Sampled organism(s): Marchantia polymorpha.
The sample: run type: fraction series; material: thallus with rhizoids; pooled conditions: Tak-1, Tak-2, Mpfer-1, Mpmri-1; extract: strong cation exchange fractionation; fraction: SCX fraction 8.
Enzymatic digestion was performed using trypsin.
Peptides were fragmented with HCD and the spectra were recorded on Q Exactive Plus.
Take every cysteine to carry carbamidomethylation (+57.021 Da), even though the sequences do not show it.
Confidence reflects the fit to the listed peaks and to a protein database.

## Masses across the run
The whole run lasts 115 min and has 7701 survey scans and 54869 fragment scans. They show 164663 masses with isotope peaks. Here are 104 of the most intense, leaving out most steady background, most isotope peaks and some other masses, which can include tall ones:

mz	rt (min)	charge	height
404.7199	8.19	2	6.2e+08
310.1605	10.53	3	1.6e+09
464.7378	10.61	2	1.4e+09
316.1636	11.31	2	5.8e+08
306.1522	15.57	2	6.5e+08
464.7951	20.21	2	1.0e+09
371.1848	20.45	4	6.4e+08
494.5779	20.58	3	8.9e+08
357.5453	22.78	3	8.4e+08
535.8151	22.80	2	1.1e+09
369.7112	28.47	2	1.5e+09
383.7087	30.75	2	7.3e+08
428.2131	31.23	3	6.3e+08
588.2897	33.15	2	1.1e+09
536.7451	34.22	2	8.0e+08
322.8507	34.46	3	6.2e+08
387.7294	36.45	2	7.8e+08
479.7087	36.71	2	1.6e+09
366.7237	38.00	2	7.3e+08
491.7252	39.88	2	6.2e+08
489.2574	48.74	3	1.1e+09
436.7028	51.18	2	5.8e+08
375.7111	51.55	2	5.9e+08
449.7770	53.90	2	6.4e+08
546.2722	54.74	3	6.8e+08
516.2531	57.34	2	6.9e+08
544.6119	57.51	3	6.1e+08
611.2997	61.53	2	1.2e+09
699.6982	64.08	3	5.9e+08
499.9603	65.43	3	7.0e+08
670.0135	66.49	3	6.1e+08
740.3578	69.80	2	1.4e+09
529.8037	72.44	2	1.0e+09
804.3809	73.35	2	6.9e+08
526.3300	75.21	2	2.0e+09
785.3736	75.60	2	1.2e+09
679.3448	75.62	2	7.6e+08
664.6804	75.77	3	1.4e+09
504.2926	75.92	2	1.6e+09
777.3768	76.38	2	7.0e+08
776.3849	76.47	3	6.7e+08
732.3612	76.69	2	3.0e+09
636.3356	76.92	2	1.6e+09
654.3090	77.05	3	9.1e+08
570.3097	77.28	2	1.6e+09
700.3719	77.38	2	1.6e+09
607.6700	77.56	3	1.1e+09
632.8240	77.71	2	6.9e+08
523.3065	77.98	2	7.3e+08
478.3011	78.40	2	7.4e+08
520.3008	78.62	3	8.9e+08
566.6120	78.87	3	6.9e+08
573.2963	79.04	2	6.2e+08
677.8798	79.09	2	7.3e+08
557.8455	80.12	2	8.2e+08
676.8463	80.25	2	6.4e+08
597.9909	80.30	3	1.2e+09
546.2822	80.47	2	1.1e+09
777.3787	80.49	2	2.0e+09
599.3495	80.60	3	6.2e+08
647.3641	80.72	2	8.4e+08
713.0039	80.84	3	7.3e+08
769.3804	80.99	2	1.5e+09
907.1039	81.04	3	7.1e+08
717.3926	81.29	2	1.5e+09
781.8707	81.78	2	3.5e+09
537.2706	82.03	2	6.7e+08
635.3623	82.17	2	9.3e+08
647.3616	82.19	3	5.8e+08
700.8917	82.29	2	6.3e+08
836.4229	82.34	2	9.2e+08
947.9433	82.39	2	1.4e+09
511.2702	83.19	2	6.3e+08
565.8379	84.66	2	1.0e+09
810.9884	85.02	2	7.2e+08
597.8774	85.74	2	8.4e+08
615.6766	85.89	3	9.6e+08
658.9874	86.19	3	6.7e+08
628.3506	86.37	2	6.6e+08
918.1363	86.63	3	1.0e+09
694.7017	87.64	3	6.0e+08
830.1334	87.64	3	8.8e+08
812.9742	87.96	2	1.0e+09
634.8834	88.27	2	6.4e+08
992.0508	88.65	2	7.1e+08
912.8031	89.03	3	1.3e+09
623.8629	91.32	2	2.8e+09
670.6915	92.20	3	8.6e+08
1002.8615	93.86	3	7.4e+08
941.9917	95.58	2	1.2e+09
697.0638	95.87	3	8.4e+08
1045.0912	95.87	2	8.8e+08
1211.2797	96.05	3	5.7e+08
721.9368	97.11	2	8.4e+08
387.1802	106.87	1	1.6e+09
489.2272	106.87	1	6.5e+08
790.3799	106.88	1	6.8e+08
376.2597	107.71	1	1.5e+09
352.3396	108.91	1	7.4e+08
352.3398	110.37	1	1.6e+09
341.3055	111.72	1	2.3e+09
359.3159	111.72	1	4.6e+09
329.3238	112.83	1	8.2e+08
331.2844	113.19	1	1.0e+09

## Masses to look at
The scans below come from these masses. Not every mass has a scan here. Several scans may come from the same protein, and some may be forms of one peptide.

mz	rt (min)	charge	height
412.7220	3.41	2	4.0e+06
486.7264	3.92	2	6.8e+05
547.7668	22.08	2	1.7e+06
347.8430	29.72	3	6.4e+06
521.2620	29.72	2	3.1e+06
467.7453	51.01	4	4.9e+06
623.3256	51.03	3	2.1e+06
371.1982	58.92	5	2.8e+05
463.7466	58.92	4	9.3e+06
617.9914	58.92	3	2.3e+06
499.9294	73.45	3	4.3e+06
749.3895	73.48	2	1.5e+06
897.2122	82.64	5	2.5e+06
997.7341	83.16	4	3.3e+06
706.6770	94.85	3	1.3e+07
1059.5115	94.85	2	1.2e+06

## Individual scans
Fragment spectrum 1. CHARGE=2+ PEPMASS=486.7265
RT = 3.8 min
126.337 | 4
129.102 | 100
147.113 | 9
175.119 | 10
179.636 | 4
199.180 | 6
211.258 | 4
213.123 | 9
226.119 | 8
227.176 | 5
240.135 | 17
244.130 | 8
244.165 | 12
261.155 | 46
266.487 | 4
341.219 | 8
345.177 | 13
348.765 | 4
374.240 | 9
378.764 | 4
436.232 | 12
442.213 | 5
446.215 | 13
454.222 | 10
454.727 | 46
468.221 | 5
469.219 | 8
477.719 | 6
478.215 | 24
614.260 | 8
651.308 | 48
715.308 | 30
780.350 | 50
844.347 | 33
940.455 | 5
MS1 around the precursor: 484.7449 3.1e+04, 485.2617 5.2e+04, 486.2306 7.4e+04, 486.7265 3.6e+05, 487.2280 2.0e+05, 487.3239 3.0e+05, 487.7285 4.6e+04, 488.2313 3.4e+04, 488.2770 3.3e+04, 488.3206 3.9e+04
Possible peptides:
#1 KETEYM[Oxidation]R, 99%
From: non-specific serine/threonine protein kinase (AXG93_2490s1550, A0A176W5Q7)
Identified fragments: y1 at 175.119 | y4 at 614.260 | y5 at 715.308 | y6 at 844.347 | y5-CH4SO at 651.308 | y6-CH4SO at 780.350 | b2-H2O at 240.135 | p-CH4SO²⁺ at 454.727 | p-H2O²⁺ at 477.719 | p-NH3²⁺ at 478.215

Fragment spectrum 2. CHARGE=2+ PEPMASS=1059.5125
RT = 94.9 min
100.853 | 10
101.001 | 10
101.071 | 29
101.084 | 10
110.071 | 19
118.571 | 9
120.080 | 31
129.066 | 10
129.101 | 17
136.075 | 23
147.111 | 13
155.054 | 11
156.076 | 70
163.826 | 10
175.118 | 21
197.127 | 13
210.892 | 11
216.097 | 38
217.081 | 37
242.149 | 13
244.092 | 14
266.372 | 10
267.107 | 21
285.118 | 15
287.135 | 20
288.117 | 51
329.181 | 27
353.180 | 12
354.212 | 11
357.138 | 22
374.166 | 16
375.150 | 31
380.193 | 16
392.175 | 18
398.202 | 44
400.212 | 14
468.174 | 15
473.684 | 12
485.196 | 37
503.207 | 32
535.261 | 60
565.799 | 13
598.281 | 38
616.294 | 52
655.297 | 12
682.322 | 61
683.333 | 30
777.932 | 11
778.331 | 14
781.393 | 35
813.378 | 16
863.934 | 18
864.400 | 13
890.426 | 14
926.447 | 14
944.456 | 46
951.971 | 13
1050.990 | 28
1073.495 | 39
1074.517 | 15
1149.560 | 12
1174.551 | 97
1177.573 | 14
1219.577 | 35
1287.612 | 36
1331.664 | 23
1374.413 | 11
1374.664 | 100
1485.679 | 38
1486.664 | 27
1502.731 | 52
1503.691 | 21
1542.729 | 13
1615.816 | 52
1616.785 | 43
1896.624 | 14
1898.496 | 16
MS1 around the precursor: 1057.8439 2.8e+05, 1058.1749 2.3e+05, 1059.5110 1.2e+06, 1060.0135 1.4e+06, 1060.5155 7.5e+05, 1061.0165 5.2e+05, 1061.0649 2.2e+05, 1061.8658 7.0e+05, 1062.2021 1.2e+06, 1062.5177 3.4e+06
Possible peptides:
#1 TDASQLQSLTEYVFHLEH, 99%
From: CSN8/PSMD8/EIF3K domain-containing protein (AXG93_48s1030, A0A176VXY0)
Identified fragments: y1 at 156.076 | y2 at 285.118 | y3 at 398.202 | y4 at 535.261 | y5 at 682.322 | y6 at 781.393 | y8 at 1073.495 | y10 at 1287.612 | y11 at 1374.664 | y12 at 1502.731 | y13 at 1615.816 | b2 at 217.081 | b3 at 288.117 | b4 at 375.150 | b5 at 503.207 | b6 at 616.294 | b9 at 944.456 | b11 at 1174.551 | y2-H2O at 267.107 | y3-H2O at 380.193 | y12-NH3 at 1485.679 | y14-NH3²⁺ at 863.934 | b4-H2O at 357.138 | b5-H2O at 485.196 | b6-H2O at 598.281 | b8-H2O at 813.378 | b9-H2O at 926.447 | p-NH3²⁺ at 1050.990 | int SQ at 216.097 | int QL at 242.149 | int ASQ at 287.135 | int SQL at 329.181 | imm. Q at 101.071 | imm. H at 110.071 | imm. F at 120.080 | imm. Y at 136.075

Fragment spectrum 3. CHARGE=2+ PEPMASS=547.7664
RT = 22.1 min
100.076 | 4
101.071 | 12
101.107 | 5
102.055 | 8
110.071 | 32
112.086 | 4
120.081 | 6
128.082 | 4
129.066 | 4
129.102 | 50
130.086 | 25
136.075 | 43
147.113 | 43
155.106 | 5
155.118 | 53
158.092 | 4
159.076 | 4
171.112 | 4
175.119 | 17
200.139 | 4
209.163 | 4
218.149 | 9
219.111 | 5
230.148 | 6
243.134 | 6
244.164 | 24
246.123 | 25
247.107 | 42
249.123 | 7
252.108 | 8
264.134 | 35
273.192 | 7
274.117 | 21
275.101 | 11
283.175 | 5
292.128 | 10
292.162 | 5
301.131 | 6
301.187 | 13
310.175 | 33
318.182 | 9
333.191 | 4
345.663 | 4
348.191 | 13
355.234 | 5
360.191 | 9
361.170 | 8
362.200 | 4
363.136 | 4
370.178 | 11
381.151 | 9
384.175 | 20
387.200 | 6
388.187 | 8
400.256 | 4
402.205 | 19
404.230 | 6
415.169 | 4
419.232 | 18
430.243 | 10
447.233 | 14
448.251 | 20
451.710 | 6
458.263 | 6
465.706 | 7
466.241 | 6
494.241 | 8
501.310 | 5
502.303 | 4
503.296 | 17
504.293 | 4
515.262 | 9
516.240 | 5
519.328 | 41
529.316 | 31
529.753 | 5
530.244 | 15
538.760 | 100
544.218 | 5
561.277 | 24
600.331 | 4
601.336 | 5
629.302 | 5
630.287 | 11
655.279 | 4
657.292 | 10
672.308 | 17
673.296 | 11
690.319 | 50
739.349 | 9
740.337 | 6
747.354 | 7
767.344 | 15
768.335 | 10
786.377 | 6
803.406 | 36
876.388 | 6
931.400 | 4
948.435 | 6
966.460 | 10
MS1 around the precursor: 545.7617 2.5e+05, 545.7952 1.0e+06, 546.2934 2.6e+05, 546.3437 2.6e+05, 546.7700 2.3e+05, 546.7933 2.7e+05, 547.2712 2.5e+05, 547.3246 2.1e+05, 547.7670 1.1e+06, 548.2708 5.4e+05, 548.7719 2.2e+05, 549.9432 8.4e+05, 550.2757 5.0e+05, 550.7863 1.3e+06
Possible peptides:
#1 QYIENHYK, 99%
From: non-specific serine/threonine protein kinase (AXG93_2490s1550, A0A176W5Q7)
Identified fragments: y1 at 147.113 | y2 at 310.175 | y3 at 447.233 | y4 at 561.277 | y5 at 690.319 | y5²⁺ at 345.663 | y6 at 803.406 | y6²⁺ at 402.205 | y7 at 966.460 | b2 at 292.128 | y1-H2O at 129.102 | y1-NH3 at 130.086 | y2-H2O at 292.162 | y5-H2O at 672.308 | y5-NH3 at 673.296 | y6-NH3 at 786.377 | b2-H2O at 274.117 | b2-NH3 at 275.101 | b3-H2O at 387.200 | b3-NH3 at 388.187 | b4-H2O at 516.240 | b5-H2O at 630.287 | b6-H2O at 767.344 | b6-NH3 at 768.335 | b6-H2O²⁺ at 384.175 | b7-NH3 at 931.400 | b7-H2O²⁺ at 465.706 | a1 at 101.071 | a2 at 264.134 | p-H2O²⁺ at 538.760 | int IE at 243.134 | int NH at 252.108 | int HY at 301.131 | int ENH at 381.151 | int NHY at 415.169 | int ENHY at 544.218 | imm. K at 101.107 | imm. E at 102.055 | imm. H at 110.071 | imm. Y at 136.075

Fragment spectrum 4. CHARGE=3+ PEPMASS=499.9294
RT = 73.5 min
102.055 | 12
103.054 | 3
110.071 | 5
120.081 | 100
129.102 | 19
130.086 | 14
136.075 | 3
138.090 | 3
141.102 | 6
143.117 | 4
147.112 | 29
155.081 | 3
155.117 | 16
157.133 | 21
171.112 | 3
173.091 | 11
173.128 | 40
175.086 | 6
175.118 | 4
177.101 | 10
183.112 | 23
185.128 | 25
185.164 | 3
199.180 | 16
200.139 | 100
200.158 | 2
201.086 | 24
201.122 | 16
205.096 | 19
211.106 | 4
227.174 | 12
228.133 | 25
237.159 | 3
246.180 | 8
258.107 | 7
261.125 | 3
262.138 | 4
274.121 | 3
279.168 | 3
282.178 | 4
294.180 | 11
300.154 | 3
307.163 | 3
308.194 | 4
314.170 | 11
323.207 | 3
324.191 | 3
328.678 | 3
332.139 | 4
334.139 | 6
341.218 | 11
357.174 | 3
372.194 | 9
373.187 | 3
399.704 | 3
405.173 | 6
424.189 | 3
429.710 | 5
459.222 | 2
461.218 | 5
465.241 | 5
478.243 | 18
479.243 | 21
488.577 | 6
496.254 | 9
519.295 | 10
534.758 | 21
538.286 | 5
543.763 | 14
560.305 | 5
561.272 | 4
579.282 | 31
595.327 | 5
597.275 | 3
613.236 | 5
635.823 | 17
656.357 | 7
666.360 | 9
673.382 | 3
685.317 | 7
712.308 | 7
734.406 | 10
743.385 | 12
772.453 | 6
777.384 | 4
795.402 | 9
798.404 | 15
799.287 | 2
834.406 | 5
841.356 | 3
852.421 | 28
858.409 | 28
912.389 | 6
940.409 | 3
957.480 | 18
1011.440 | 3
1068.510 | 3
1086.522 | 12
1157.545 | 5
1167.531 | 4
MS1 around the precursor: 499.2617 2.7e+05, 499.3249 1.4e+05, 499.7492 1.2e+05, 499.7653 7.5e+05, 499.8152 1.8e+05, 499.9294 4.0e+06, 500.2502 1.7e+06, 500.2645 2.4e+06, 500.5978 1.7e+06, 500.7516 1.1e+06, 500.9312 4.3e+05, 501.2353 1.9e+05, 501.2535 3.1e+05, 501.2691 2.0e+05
Possible peptides:
#1 NLLAEVDSHCIVK, 99%
From: non-specific serine/threonine protein kinase (AXG93_2490s1550, A0A176W5Q7)
Identified fragments: y1 at 147.112 | y2 at 246.180 | y4 at 519.295 | y5 at 656.357 | y5²⁺ at 328.678 | y6 at 743.385 | y6²⁺ at 372.194 | y7 at 858.409 | y7²⁺ at 429.710 | y8 at 957.480 | y8²⁺ at 479.243 | y9 at 1086.522 | y9²⁺ at 543.763 | y10²⁺ at 579.282 | y11²⁺ at 635.823 | b2 at 228.133 | b3 at 341.218 | y1-H2O at 129.102 | y1-NH3 at 130.086 | y9-H2O at 1068.510 | y9-H2O²⁺ at 534.758 | b2-NH3 at 211.106 | b3-H2O at 323.207 | b3-NH3 at 324.191 | a2 at 200.139 | int AEV at 300.154 | int LAE at 314.170 | int CIV at 373.187 | imm. E at 102.055 | imm. H at 110.071

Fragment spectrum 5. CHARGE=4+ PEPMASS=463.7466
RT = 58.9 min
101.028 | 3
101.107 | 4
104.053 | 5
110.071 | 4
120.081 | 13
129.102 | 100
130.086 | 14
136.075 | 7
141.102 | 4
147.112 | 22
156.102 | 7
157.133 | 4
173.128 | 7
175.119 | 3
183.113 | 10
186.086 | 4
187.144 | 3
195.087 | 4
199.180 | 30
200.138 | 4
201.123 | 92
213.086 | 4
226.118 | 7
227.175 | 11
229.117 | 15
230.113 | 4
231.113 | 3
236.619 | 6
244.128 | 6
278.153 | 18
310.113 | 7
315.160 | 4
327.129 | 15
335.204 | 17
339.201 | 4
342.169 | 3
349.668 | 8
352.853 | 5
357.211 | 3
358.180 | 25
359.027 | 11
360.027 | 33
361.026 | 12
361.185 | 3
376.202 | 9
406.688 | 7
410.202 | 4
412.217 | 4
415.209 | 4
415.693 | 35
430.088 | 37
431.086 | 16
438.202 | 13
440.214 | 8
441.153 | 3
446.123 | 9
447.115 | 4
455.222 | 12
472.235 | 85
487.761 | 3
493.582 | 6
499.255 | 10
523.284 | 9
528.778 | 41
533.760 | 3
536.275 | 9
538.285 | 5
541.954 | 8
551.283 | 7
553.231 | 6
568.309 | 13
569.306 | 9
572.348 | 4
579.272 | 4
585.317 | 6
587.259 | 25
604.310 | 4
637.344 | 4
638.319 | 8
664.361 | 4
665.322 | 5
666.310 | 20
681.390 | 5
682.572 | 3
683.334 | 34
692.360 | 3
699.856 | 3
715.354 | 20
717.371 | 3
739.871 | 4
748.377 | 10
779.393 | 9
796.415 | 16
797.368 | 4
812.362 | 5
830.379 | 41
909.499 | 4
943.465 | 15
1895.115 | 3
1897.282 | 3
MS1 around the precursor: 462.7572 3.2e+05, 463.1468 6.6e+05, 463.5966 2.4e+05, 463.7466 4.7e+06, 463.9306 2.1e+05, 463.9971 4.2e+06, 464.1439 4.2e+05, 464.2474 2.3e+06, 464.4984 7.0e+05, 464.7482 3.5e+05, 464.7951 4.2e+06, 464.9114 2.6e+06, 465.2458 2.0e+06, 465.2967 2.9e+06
Possible peptides:
#1 DIKPDNLLLDKDGHMK, 99%
From: non-specific serine/threonine protein kinase (AXG93_2490s1550, A0A176W5Q7)
Identified fragments: y1 at 147.112 | y2 at 278.153 | y3 at 415.209 | y4 at 472.235 | y4²⁺ at 236.619 | y5 at 587.259 | y6 at 715.354 | y6²⁺ at 358.180 | y7 at 830.379 | y7²⁺ at 415.693 | y8 at 943.465 | y8³⁺ at 315.160 | y9²⁺ at 528.778 | y9³⁺ at 352.853 | y10²⁺ at 585.317 | y12²⁺ at 699.856 | y13²⁺ at 748.377 | y13³⁺ at 499.255 | y14³⁺ at 541.954 | b2 at 229.117 | b3 at 357.211 | b6 at 683.334 | b6²⁺ at 342.169 | b7 at 796.415 | b8 at 909.499 | b10²⁺ at 569.306 | y1-H2O at 129.102 | y1-NH3 at 130.086 | y6-NH3²⁺ at 349.668 | y7-H2O at 812.362 | y7-H2O²⁺ at 406.688 | y13-NH3²⁺ at 739.871 | b3-H2O at 339.201 | b5-H2O at 551.283 | b6-H2O at 665.322 | b6-NH3 at 666.310 | b7-NH3 at 779.393 | a2 at 201.123 | int GH at 195.087 | int LL-CO at 199.180 | int PD at 213.086 | int LL at 227.175 | int DK at 244.128 | int DGH at 310.113 | int PDN at 327.129 | int PDNL at 440.214 | int DGHM at 441.153 | int KPDN at 455.222 | imm. K at 101.107 | imm. M at 104.053 | imm. H at 110.071

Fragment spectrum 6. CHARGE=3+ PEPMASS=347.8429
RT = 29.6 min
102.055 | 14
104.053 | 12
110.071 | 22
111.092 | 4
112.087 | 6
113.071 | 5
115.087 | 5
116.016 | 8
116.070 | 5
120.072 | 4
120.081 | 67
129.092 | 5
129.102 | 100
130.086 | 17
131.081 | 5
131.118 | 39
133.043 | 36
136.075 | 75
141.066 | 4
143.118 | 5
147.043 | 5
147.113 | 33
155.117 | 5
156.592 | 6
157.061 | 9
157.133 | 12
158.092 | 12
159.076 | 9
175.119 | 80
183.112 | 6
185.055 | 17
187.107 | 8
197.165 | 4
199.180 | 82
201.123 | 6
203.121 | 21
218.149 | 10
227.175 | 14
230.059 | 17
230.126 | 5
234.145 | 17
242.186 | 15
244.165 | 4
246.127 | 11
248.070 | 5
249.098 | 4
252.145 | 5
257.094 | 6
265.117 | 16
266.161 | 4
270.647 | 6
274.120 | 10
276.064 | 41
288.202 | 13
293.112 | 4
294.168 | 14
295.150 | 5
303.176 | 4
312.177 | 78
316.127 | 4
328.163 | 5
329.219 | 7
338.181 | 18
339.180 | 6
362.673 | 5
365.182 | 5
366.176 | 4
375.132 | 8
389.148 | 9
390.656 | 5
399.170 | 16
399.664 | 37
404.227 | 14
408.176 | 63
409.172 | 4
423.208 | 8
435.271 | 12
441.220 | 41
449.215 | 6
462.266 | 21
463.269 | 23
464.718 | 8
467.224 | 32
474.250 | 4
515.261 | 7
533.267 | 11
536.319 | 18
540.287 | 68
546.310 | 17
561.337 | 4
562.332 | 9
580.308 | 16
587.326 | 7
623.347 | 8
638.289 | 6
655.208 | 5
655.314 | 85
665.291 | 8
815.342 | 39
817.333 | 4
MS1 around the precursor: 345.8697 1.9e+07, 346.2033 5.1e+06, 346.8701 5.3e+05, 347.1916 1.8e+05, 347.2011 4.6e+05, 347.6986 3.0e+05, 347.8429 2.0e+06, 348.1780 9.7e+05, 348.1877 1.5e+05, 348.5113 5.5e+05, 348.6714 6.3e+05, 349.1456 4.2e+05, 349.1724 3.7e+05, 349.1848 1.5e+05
Possible peptides:
#1 LLCDVEHR, 99%
From: non-specific serine/threonine protein kinase (AXG93_2490s1550, A0A176W5Q7)
Identified fragments: y1 at 175.119 | y2 at 312.177 | y2²⁺ at 156.592 | y3 at 441.220 | y4 at 540.287 | y4²⁺ at 270.647 | y5 at 655.314 | y5²⁺ at 328.163 | y6 at 815.342 | y6²⁺ at 408.176 | y7²⁺ at 464.718 | b2 at 227.175 | y1-NH3 at 158.092 | y2-H2O at 294.168 | y2-NH3 at 295.150 | y3-H2O at 423.208 | y5-NH3 at 638.289 | y6-H2O²⁺ at 399.170 | y6-NH3²⁺ at 399.664 | a2 at 199.180 | int VEH at 366.176 | int CDV at 375.132 | int LCD at 389.148 | imm. E at 102.055 | imm. H at 110.071 | imm. R-NH3 at 112.087 | imm. C(cam) at 133.043

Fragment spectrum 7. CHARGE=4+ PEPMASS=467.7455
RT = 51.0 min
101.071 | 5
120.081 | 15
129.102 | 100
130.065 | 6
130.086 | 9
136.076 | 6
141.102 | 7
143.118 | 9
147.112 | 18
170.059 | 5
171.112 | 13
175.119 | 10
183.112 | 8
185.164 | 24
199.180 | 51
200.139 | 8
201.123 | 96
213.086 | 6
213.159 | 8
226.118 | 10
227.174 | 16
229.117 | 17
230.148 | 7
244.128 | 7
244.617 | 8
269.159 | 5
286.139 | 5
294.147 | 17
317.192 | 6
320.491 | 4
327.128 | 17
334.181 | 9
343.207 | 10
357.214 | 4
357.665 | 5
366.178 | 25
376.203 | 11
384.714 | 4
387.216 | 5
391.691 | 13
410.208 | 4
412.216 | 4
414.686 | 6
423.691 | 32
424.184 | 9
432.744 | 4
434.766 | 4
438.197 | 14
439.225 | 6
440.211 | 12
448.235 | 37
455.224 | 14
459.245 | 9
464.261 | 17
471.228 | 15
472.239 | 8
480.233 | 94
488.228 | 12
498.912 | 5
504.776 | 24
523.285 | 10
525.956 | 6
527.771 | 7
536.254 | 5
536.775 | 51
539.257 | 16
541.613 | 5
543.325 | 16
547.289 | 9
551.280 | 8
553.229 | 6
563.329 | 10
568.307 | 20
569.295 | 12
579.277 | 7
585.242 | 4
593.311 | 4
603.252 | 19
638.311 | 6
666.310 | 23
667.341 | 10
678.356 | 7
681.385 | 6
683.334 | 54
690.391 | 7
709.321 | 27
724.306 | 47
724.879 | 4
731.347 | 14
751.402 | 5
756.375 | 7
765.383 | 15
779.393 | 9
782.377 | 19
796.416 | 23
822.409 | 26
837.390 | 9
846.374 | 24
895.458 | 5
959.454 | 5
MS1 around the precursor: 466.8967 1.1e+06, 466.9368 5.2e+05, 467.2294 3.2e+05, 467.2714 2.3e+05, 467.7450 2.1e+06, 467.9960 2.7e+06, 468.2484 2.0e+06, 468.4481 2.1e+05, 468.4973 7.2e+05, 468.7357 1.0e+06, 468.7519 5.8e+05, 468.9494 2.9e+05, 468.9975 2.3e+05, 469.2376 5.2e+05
Compared with scan 5, this peptide measures about 16.00 Da heavier. The peaks in common include that scan's b2, b3, b6, b7 and y1. Shifted by that mass, divided by the ion's charge: scan 5's y2 to 294.147, y4 to 488.228, y4²⁺ to 244.617, y5 to 603.252, y6 to 731.347.
Possible peptides:
#1 DIKPDNLLLDKDGHM[Oxidation]K, 99%
From: non-specific serine/threonine protein kinase (AXG93_2490s1550, A0A176W5Q7)
Identified fragments: y1 at 147.112 | y2 at 294.147 | y4 at 488.228 | y4²⁺ at 244.617 | y5 at 603.252 | y6 at 731.347 | y6²⁺ at 366.178 | y7 at 846.374 | y7²⁺ at 423.691 | y8 at 959.454 | y8²⁺ at 480.233 | y8³⁺ at 320.491 | y9²⁺ at 536.775 | y10²⁺ at 593.311 | y12³⁺ at 472.239 | y13²⁺ at 756.375 | y14³⁺ at 547.289 | b2 at 229.117 | b3 at 357.214 | b5 at 569.295 | b6 at 683.334 | b7 at 796.416 | y1-H2O at 129.102 | y1-NH3 at 130.086 | y2-CH4SO at 230.148 | y5-CH4SO at 539.257 | y5-H2O at 585.242 | y6-CH4SO²⁺ at 334.181 | y6-NH3²⁺ at 357.665 | y7-CH4SO at 782.377 | y7-CH4SO²⁺ at 391.691 | y7-H2O²⁺ at 414.686 | y8-CH4SO at 895.458 | y8-CH4SO²⁺ at 448.235 | y8-H2O²⁺ at 471.228 | y9-CH4SO²⁺ at 504.776 | y9-H2O²⁺ at 527.771 | b5-H2O at 551.280 | b6-NH3 at 666.310 | b7-NH3 at 779.393 | a2 at 201.123 | int LL-CO at 199.180 | int PD at 213.086 | int LL at 227.174 | int DK at 244.128 | int PDN at 327.128 | int PDNL at 440.211 | int KPDN at 455.224

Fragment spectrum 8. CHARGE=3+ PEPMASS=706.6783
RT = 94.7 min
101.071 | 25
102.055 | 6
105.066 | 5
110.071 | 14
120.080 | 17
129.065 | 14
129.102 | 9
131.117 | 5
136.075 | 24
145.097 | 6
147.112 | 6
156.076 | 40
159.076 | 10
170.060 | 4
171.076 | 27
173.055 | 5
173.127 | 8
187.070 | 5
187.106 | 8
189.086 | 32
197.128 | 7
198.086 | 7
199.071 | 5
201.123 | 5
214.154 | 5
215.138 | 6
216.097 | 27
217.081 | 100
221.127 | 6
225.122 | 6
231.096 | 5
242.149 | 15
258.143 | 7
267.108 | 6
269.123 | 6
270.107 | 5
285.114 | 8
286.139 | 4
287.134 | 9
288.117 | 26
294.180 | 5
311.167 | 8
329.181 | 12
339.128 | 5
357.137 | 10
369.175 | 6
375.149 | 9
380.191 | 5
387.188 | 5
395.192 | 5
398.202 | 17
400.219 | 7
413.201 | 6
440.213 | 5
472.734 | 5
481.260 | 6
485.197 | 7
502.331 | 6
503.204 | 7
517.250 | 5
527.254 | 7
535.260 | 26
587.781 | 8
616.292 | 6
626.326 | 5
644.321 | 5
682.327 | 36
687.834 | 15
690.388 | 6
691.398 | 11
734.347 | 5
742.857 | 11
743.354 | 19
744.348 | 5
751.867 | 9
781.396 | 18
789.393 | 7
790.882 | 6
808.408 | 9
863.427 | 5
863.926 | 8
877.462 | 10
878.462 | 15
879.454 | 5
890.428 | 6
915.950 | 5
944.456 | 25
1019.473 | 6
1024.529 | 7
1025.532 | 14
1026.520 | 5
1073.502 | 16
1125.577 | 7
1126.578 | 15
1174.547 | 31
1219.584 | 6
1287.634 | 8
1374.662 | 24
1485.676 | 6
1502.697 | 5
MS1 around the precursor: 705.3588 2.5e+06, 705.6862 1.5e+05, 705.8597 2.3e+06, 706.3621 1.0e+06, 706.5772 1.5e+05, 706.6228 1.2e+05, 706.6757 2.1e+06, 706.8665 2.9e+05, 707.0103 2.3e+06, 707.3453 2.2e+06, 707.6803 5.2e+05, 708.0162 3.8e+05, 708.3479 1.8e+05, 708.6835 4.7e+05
The same neutral mass as scan 2, at another charge and at about the same time. Shared peaks include scan 2's y2, y3, y4, y5, y6, y8, y10 and y11.
Possible peptides:
#1 TDASQLQSLTEYVFHLEH, 99%
From: CSN8/PSMD8/EIF3K domain-containing protein (AXG93_48s1030, A0A176VXY0)
Identified fragments: y1 at 156.076 | y2 at 285.114 | y3 at 398.202 | y4 at 535.260 | y5 at 682.327 | y6 at 781.396 | y7²⁺ at 472.734 | y8 at 1073.502 | y9²⁺ at 587.781 | y10 at 1287.634 | y10²⁺ at 644.321 | y11 at 1374.662 | y11²⁺ at 687.834 | y12²⁺ at 751.867 | y13²⁺ at 808.408 | y15²⁺ at 915.950 | b2 at 217.081 | b3 at 288.117 | b4 at 375.149 | b5 at 503.204 | b6 at 616.292 | b7 at 744.348 | b9 at 944.456 | b11 at 1174.547 | y2-H2O at 267.108 | y3-H2O at 380.191 | y4-H2O at 517.250 | y12-NH3 at 1485.676 | y12-H2O²⁺ at 742.857 | y12-NH3²⁺ at 743.354 | y14-H2O²⁺ at 863.427 | y14-NH3²⁺ at 863.926 | b2-H2O at 199.071 | b3-H2O at 270.107 | b4-H2O at 357.137 | b5-H2O at 485.197 | a2 at 189.086 | int AS at 159.076 | int SL-CO at 173.127 | int DA at 187.070 | int LT-H2O at 197.128 | int SQ-H2O at 198.086 | int SL at 201.123 | int QL-CO at 214.154 | int LT at 215.138 | int SQ at 216.097 | int TE at 231.096 | int QL at 242.149 | int ASQ-H2O at 269.123 | int ASQ at 287.134 | int SQL at 329.181 | int ASQL at 400.219 | imm. Q at 101.071 | imm. E at 102.055 | imm. H at 110.071 | imm. F at 120.080 | imm. Y at 136.075

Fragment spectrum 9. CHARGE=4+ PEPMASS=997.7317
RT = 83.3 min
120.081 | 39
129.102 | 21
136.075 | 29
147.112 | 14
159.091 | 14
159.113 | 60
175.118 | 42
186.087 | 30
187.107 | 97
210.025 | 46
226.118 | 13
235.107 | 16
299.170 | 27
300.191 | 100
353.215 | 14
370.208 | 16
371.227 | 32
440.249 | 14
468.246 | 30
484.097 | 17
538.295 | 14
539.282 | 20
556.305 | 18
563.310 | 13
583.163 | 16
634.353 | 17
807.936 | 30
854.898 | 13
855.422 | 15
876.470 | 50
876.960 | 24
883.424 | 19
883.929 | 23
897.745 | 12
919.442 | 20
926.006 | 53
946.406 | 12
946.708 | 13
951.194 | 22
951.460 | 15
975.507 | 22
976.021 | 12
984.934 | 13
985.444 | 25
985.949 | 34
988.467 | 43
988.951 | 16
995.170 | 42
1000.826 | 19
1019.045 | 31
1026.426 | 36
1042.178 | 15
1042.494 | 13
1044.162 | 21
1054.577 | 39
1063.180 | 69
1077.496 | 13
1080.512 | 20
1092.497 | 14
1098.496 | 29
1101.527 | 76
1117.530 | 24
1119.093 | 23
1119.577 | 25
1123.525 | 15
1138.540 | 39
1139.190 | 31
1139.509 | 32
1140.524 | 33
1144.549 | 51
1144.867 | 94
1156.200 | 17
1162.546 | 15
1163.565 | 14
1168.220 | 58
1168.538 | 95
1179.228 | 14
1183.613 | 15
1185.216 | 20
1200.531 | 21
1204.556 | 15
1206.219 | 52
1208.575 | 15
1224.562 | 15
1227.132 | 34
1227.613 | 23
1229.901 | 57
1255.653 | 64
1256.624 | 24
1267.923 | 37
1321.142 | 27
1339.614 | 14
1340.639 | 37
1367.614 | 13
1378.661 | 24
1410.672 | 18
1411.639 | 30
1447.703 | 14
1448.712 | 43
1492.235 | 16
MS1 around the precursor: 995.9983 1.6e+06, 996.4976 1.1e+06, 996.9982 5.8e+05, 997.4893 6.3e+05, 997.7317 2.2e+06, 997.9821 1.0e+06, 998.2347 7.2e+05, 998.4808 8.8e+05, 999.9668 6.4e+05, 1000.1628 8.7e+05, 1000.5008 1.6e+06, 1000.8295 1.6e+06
Possible peptides:
#1 SVLANAEDGM[Oxidation]GGLDMGSEEASVVHRPVVAEESLASSITR selected as M+1, 95%
From: non-specific serine/threonine protein kinase (AXG93_2490s1550, A0A176W5Q7)
Identified fragments: y1 at 175.118 | y5 at 563.310 | y6 at 634.353 | y15²⁺ at 807.936 | y16²⁺ at 876.470 | y17²⁺ at 926.006 | y19²⁺ at 1019.045 | y20²⁺ at 1054.577 | y21²⁺ at 1119.093 | y22²⁺ at 1183.613 | y23²⁺ at 1227.132 | y24²⁺ at 1255.653 | y25²⁺ at 1321.142 | y26²⁺ at 1378.661 | y26³⁺ at 919.442 | y29²⁺ at 1492.235 | y29³⁺ at 995.170 | y30³⁺ at 1044.162 | y31³⁺ at 1063.180 | y32³⁺ at 1101.527 | y33³⁺ at 1144.549 | y34³⁺ at 1168.220 | y35³⁺ at 1206.219 | y36³⁺ at 1229.901 | b2 at 187.107 | b3 at 300.191 | b4 at 371.227 | b6 at 556.305 | b4-H2O at 353.215 | b5-NH3 at 468.246 | b6-H2O at 538.295 | b6-NH3 at 539.282 | a2 at 159.113 | int AN at 186.087 | int LAN at 299.170 | int LANA at 370.208

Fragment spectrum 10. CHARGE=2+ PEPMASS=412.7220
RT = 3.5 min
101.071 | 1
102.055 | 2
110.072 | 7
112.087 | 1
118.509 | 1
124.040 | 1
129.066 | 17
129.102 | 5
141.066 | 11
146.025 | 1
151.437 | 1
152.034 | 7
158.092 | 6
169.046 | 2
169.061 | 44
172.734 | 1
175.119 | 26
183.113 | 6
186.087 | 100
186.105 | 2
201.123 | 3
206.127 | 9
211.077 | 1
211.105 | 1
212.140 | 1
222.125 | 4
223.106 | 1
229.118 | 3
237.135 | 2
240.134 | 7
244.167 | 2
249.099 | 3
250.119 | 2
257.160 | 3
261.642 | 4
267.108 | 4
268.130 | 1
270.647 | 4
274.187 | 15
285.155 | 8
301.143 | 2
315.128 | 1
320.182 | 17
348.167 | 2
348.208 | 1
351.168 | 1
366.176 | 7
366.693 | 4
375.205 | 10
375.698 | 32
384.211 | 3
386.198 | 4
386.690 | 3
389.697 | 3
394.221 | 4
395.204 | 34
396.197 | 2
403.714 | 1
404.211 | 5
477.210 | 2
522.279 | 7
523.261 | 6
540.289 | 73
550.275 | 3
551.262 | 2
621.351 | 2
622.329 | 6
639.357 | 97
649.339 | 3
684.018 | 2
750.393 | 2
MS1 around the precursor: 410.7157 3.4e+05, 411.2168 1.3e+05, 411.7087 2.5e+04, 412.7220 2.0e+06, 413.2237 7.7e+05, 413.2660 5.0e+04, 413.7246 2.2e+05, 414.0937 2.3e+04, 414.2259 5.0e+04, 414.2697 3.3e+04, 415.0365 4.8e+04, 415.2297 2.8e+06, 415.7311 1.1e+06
Possible peptides:
#1 GQVEHVR, 99%
From: non-specific serine/threonine protein kinase (AXG93_2490s1550, A0A176W5Q7)
Identified fragments: y1 at 175.119 | y2 at 274.187 | y4 at 540.289 | y4²⁺ at 270.647 | y5 at 639.357 | y5²⁺ at 320.182 | y6²⁺ at 384.211 | b2 at 186.087 | b3 at 285.155 | b5 at 551.262 | y3-NH3 at 394.221 | y4-H2O at 522.279 | y4-NH3 at 523.261 | y4-H2O²⁺ at 261.642 | y5-H2O at 621.351 | y5-NH3 at 622.329 | y6-NH3 at 750.393 | y6-H2O²⁺ at 375.205 | y6-NH3²⁺ at 375.698 | b2-NH3 at 169.061 | b3-NH3 at 268.130 | a2 at 158.092 | a3 at 257.160 | p-H2O²⁺ at 403.714 | p-NH3²⁺ at 404.211 | int VE-CO at 201.123 | int VE-H2O at 211.105 | int VE at 229.118 | int HV at 237.135 | int EH-H2O at 249.099 | int EH at 267.108 | int VEH-H2O at 348.167 | int VEH at 366.176 | imm. Q at 101.071 | imm. E at 102.055 | imm. H at 110.072 | imm. R-NH3 at 112.087

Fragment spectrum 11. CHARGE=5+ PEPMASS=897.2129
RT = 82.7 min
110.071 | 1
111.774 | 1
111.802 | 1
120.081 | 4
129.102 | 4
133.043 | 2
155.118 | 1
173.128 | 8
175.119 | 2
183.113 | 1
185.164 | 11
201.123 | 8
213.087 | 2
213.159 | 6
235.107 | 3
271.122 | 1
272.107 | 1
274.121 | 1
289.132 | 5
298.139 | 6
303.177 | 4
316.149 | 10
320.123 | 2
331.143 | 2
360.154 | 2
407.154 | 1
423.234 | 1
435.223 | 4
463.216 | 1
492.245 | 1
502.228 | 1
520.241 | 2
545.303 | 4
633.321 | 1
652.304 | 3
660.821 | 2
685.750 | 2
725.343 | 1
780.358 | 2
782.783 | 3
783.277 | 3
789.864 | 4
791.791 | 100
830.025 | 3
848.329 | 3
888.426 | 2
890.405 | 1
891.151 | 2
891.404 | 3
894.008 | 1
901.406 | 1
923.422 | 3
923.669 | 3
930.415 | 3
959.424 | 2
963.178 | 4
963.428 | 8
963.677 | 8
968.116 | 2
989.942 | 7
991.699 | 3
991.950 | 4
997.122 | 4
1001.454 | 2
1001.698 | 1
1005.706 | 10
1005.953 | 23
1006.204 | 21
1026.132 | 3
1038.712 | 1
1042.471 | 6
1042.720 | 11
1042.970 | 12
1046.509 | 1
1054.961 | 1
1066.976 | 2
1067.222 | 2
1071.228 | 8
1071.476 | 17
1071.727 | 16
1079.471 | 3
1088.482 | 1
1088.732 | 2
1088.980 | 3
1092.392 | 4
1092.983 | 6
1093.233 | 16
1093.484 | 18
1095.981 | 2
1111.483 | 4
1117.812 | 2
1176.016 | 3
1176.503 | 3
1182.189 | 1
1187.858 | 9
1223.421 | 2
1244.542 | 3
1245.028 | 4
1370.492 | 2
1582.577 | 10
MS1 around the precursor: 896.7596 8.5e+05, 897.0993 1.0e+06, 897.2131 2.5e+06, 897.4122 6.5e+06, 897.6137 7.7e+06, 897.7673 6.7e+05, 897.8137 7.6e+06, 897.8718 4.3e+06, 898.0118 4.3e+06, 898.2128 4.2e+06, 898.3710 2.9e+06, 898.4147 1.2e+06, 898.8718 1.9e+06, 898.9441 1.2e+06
Possible peptides:
#1 LSDFGLCKPLDCSSLSTLHENEPSTDEEFREPMDIEQR, 99%
From: non-specific serine/threonine protein kinase (AXG93_2490s1550, A0A176W5Q7)
Identified fragments: y1 at 175.119 | y2 at 303.177 | y4 at 545.303 | y7 at 888.426 | y10²⁺ at 660.821 | y11²⁺ at 725.343 | y12²⁺ at 789.864 | y16²⁺ at 989.942 | y18²⁺ at 1111.483 | y19²⁺ at 1176.016 | y20²⁺ at 1244.542 | y20³⁺ at 830.025 | y22³⁺ at 901.406 | y24³⁺ at 968.116 | y25³⁺ at 997.122 | y26³⁺ at 1026.132 | y27³⁺ at 1079.471 | y28³⁺ at 1117.812 | y30³⁺ at 1187.858 | b2 at 201.123 | b3 at 316.149 | b4 at 463.216 | b5 at 520.241 | b6 at 633.321 | y10-NH3²⁺ at 652.304 | b2-H2O at 183.113 | b3-H2O at 298.139 | b5-H2O at 502.228 | a2 at 173.128 | a4 at 435.223 | a5 at 492.245 | int DFG at 320.123 | int GLC at 331.143 | int SDFG at 407.154 | imm. H at 110.071 | imm. F at 120.081 | imm. C(cam) at 133.043

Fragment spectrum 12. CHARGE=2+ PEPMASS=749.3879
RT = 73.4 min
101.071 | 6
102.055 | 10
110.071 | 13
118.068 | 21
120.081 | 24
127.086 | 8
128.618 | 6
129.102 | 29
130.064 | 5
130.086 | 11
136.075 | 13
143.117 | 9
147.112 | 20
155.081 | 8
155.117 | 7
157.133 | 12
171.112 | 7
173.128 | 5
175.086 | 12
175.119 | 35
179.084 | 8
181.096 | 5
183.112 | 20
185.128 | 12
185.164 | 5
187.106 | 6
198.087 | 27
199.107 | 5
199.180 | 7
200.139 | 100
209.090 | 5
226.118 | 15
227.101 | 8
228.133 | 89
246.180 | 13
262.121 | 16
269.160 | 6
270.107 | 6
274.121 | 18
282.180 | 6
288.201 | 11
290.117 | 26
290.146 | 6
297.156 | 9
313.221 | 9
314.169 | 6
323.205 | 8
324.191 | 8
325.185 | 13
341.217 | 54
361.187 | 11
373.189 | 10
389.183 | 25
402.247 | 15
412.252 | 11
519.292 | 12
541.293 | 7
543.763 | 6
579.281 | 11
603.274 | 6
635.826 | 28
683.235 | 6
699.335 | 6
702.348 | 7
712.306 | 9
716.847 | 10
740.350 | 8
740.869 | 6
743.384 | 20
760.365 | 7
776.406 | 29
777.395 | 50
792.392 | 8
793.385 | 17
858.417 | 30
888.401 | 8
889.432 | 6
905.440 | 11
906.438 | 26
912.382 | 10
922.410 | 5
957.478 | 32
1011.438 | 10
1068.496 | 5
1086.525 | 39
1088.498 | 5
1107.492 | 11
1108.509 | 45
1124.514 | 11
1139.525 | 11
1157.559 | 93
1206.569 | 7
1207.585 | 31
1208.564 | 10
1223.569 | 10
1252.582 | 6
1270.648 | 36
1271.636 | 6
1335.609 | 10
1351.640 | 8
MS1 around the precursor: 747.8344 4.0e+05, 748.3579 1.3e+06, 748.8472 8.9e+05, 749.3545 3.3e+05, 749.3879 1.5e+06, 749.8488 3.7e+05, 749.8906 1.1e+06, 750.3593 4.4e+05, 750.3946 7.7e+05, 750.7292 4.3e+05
The same neutral mass as scan 4, in a different charge state and at about the same time. Recurring here: scan 4's y4, y6, y7, y8, y9, y9²⁺, y10²⁺ and y11²⁺.
Possible peptides:
#1 NLLAEVDSHCIVK, 99%
From: non-specific serine/threonine protein kinase (AXG93_2490s1550, A0A176W5Q7)
Identified fragments: y1 at 147.112 | y2 at 246.180 | y4 at 519.292 | y6 at 743.384 | y7 at 858.417 | y8 at 957.478 | y9 at 1086.525 | y9²⁺ at 543.763 | y10 at 1157.559 | y10²⁺ at 579.281 | y11 at 1270.648 | y11²⁺ at 635.826 | b2 at 228.133 | b3 at 341.217 | b4 at 412.252 | b5 at 541.293 | b10 at 1139.525 | b11 at 1252.582 | y1-H2O at 129.102 | y1-NH3 at 130.086 | y9-H2O at 1068.496 | b3-H2O at 323.205 | b3-NH3 at 324.191 | a2 at 200.139 | a3 at 313.221 | p-NH3²⁺ at 740.869 | int LA-CO at 157.133 | int LA at 185.128 | int CI at 274.121 | int LAE at 314.169 | int CIV at 373.189 | imm. E at 102.055 | imm. H at 110.071

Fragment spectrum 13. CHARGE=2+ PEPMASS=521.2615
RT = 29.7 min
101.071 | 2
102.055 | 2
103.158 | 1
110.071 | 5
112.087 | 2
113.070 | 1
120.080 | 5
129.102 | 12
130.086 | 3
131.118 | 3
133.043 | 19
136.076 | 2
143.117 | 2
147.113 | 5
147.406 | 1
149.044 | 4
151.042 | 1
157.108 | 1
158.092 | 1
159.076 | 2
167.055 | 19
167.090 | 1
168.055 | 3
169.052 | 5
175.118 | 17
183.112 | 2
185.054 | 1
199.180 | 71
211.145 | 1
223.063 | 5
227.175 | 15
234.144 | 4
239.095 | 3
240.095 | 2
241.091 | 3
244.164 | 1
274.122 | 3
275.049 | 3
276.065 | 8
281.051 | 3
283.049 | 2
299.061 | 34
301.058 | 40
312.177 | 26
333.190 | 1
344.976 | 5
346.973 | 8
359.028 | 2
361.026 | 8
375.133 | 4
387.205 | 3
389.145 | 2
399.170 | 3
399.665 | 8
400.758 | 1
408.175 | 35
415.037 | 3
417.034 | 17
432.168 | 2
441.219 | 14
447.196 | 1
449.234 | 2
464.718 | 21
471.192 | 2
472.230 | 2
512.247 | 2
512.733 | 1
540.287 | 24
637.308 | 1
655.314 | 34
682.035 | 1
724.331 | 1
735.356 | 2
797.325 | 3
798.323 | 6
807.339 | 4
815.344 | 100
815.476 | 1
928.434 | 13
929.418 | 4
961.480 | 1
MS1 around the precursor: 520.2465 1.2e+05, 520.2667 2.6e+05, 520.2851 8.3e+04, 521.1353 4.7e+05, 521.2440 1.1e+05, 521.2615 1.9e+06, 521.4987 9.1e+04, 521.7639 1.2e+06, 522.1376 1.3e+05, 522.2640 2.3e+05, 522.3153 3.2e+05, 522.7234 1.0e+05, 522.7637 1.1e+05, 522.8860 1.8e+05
The same neutral mass as scan 6, in a different charge state and at about the same time. Shared peaks include that scan's y1, y2, y3, y4, y5, y6, y6²⁺ and y7²⁺.
Possible peptides:
#1 LLCDVEHR, 99%
From: non-specific serine/threonine protein kinase (AXG93_2490s1550, A0A176W5Q7)
Identified fragments: y1 at 175.118 | y2 at 312.177 | y3 at 441.219 | y4 at 540.287 | y5 at 655.314 | y6 at 815.344 | y6²⁺ at 408.175 | y7 at 928.434 | y7²⁺ at 464.718 | b2 at 227.175 | b3 at 387.205 | y1-H2O at 157.108 | y1-NH3 at 158.092 | y5-H2O at 637.308 | y6-NH3 at 798.323 | y6-H2O²⁺ at 399.170 | y6-NH3²⁺ at 399.665 | a2 at 199.180 | int LC at 274.122 | int CD at 276.065 | int CDV at 375.133 | int LCD at 389.145 | imm. E at 102.055 | imm. H at 110.071 | imm. R-NH3 at 112.087 | imm. C(cam) at 133.043

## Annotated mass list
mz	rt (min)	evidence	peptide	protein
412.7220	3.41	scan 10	GQVEHVR	non-specific serine/threonine protein kinase (A0A176W5Q7)
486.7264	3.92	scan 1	KETEYM[Oxidation]R	non-specific serine/threonine protein kinase (A0A176W5Q7)
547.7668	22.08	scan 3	QYIENHYK	non-specific serine/threonine protein kinase (A0A176W5Q7)
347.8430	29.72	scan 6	LLCDVEHR	non-specific serine/threonine protein kinase (A0A176W5Q7)
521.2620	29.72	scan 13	LLCDVEHR	non-specific serine/threonine protein kinase (A0A176W5Q7)
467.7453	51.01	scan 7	DIKPDNLLLDKDGHM[Oxidation]K	non-specific serine/threonine protein kinase (A0A176W5Q7)
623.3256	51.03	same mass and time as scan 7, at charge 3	DIKPDNLLLDKDGHM[Oxidation]K	non-specific serine/threonine protein kinase (A0A176W5Q7)
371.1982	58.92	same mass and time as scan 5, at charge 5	DIKPDNLLLDKDGHMK	non-specific serine/threonine protein kinase (A0A176W5Q7)
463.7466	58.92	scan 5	DIKPDNLLLDKDGHMK	non-specific serine/threonine protein kinase (A0A176W5Q7)
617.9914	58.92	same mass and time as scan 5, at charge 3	DIKPDNLLLDKDGHMK	non-specific serine/threonine protein kinase (A0A176W5Q7)
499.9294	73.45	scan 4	NLLAEVDSHCIVK	non-specific serine/threonine protein kinase (A0A176W5Q7)
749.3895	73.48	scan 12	NLLAEVDSHCIVK	non-specific serine/threonine protein kinase (A0A176W5Q7)
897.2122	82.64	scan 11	LSDFGLCKPLDCSSLSTLHENEPSTDEEFREPMDIEQR	non-specific serine/threonine protein kinase (A0A176W5Q7)
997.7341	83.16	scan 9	SVLANAEDGM[Oxidation]GGLDMGSEEASVVHRPVVAEESLASSITR selected as M+1	non-specific serine/threonine protein kinase (A0A176W5Q7)
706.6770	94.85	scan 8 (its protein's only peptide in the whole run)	TDASQLQSLTEYVFHLEH	CSN8/PSMD8/EIF3K domain-containing protein (A0A176VXY0) (rests on one peptide)
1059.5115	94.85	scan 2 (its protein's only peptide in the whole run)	TDASQLQSLTEYVFHLEH	CSN8/PSMD8/EIF3K domain-containing protein (A0A176VXY0) (rests on one peptide)

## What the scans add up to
- Scans 1, 3, 4, 5, 6, 7, 9, 10, 11, 12 and 13: 8 peptides of non-specific serine/threonine protein kinase (AXG93_2490s1550, A0A176W5Q7). These scans cover residues 11-49, 57-64, 104-110, 161-167, 171-183, 244-297 and 406-413 of its 605 residues.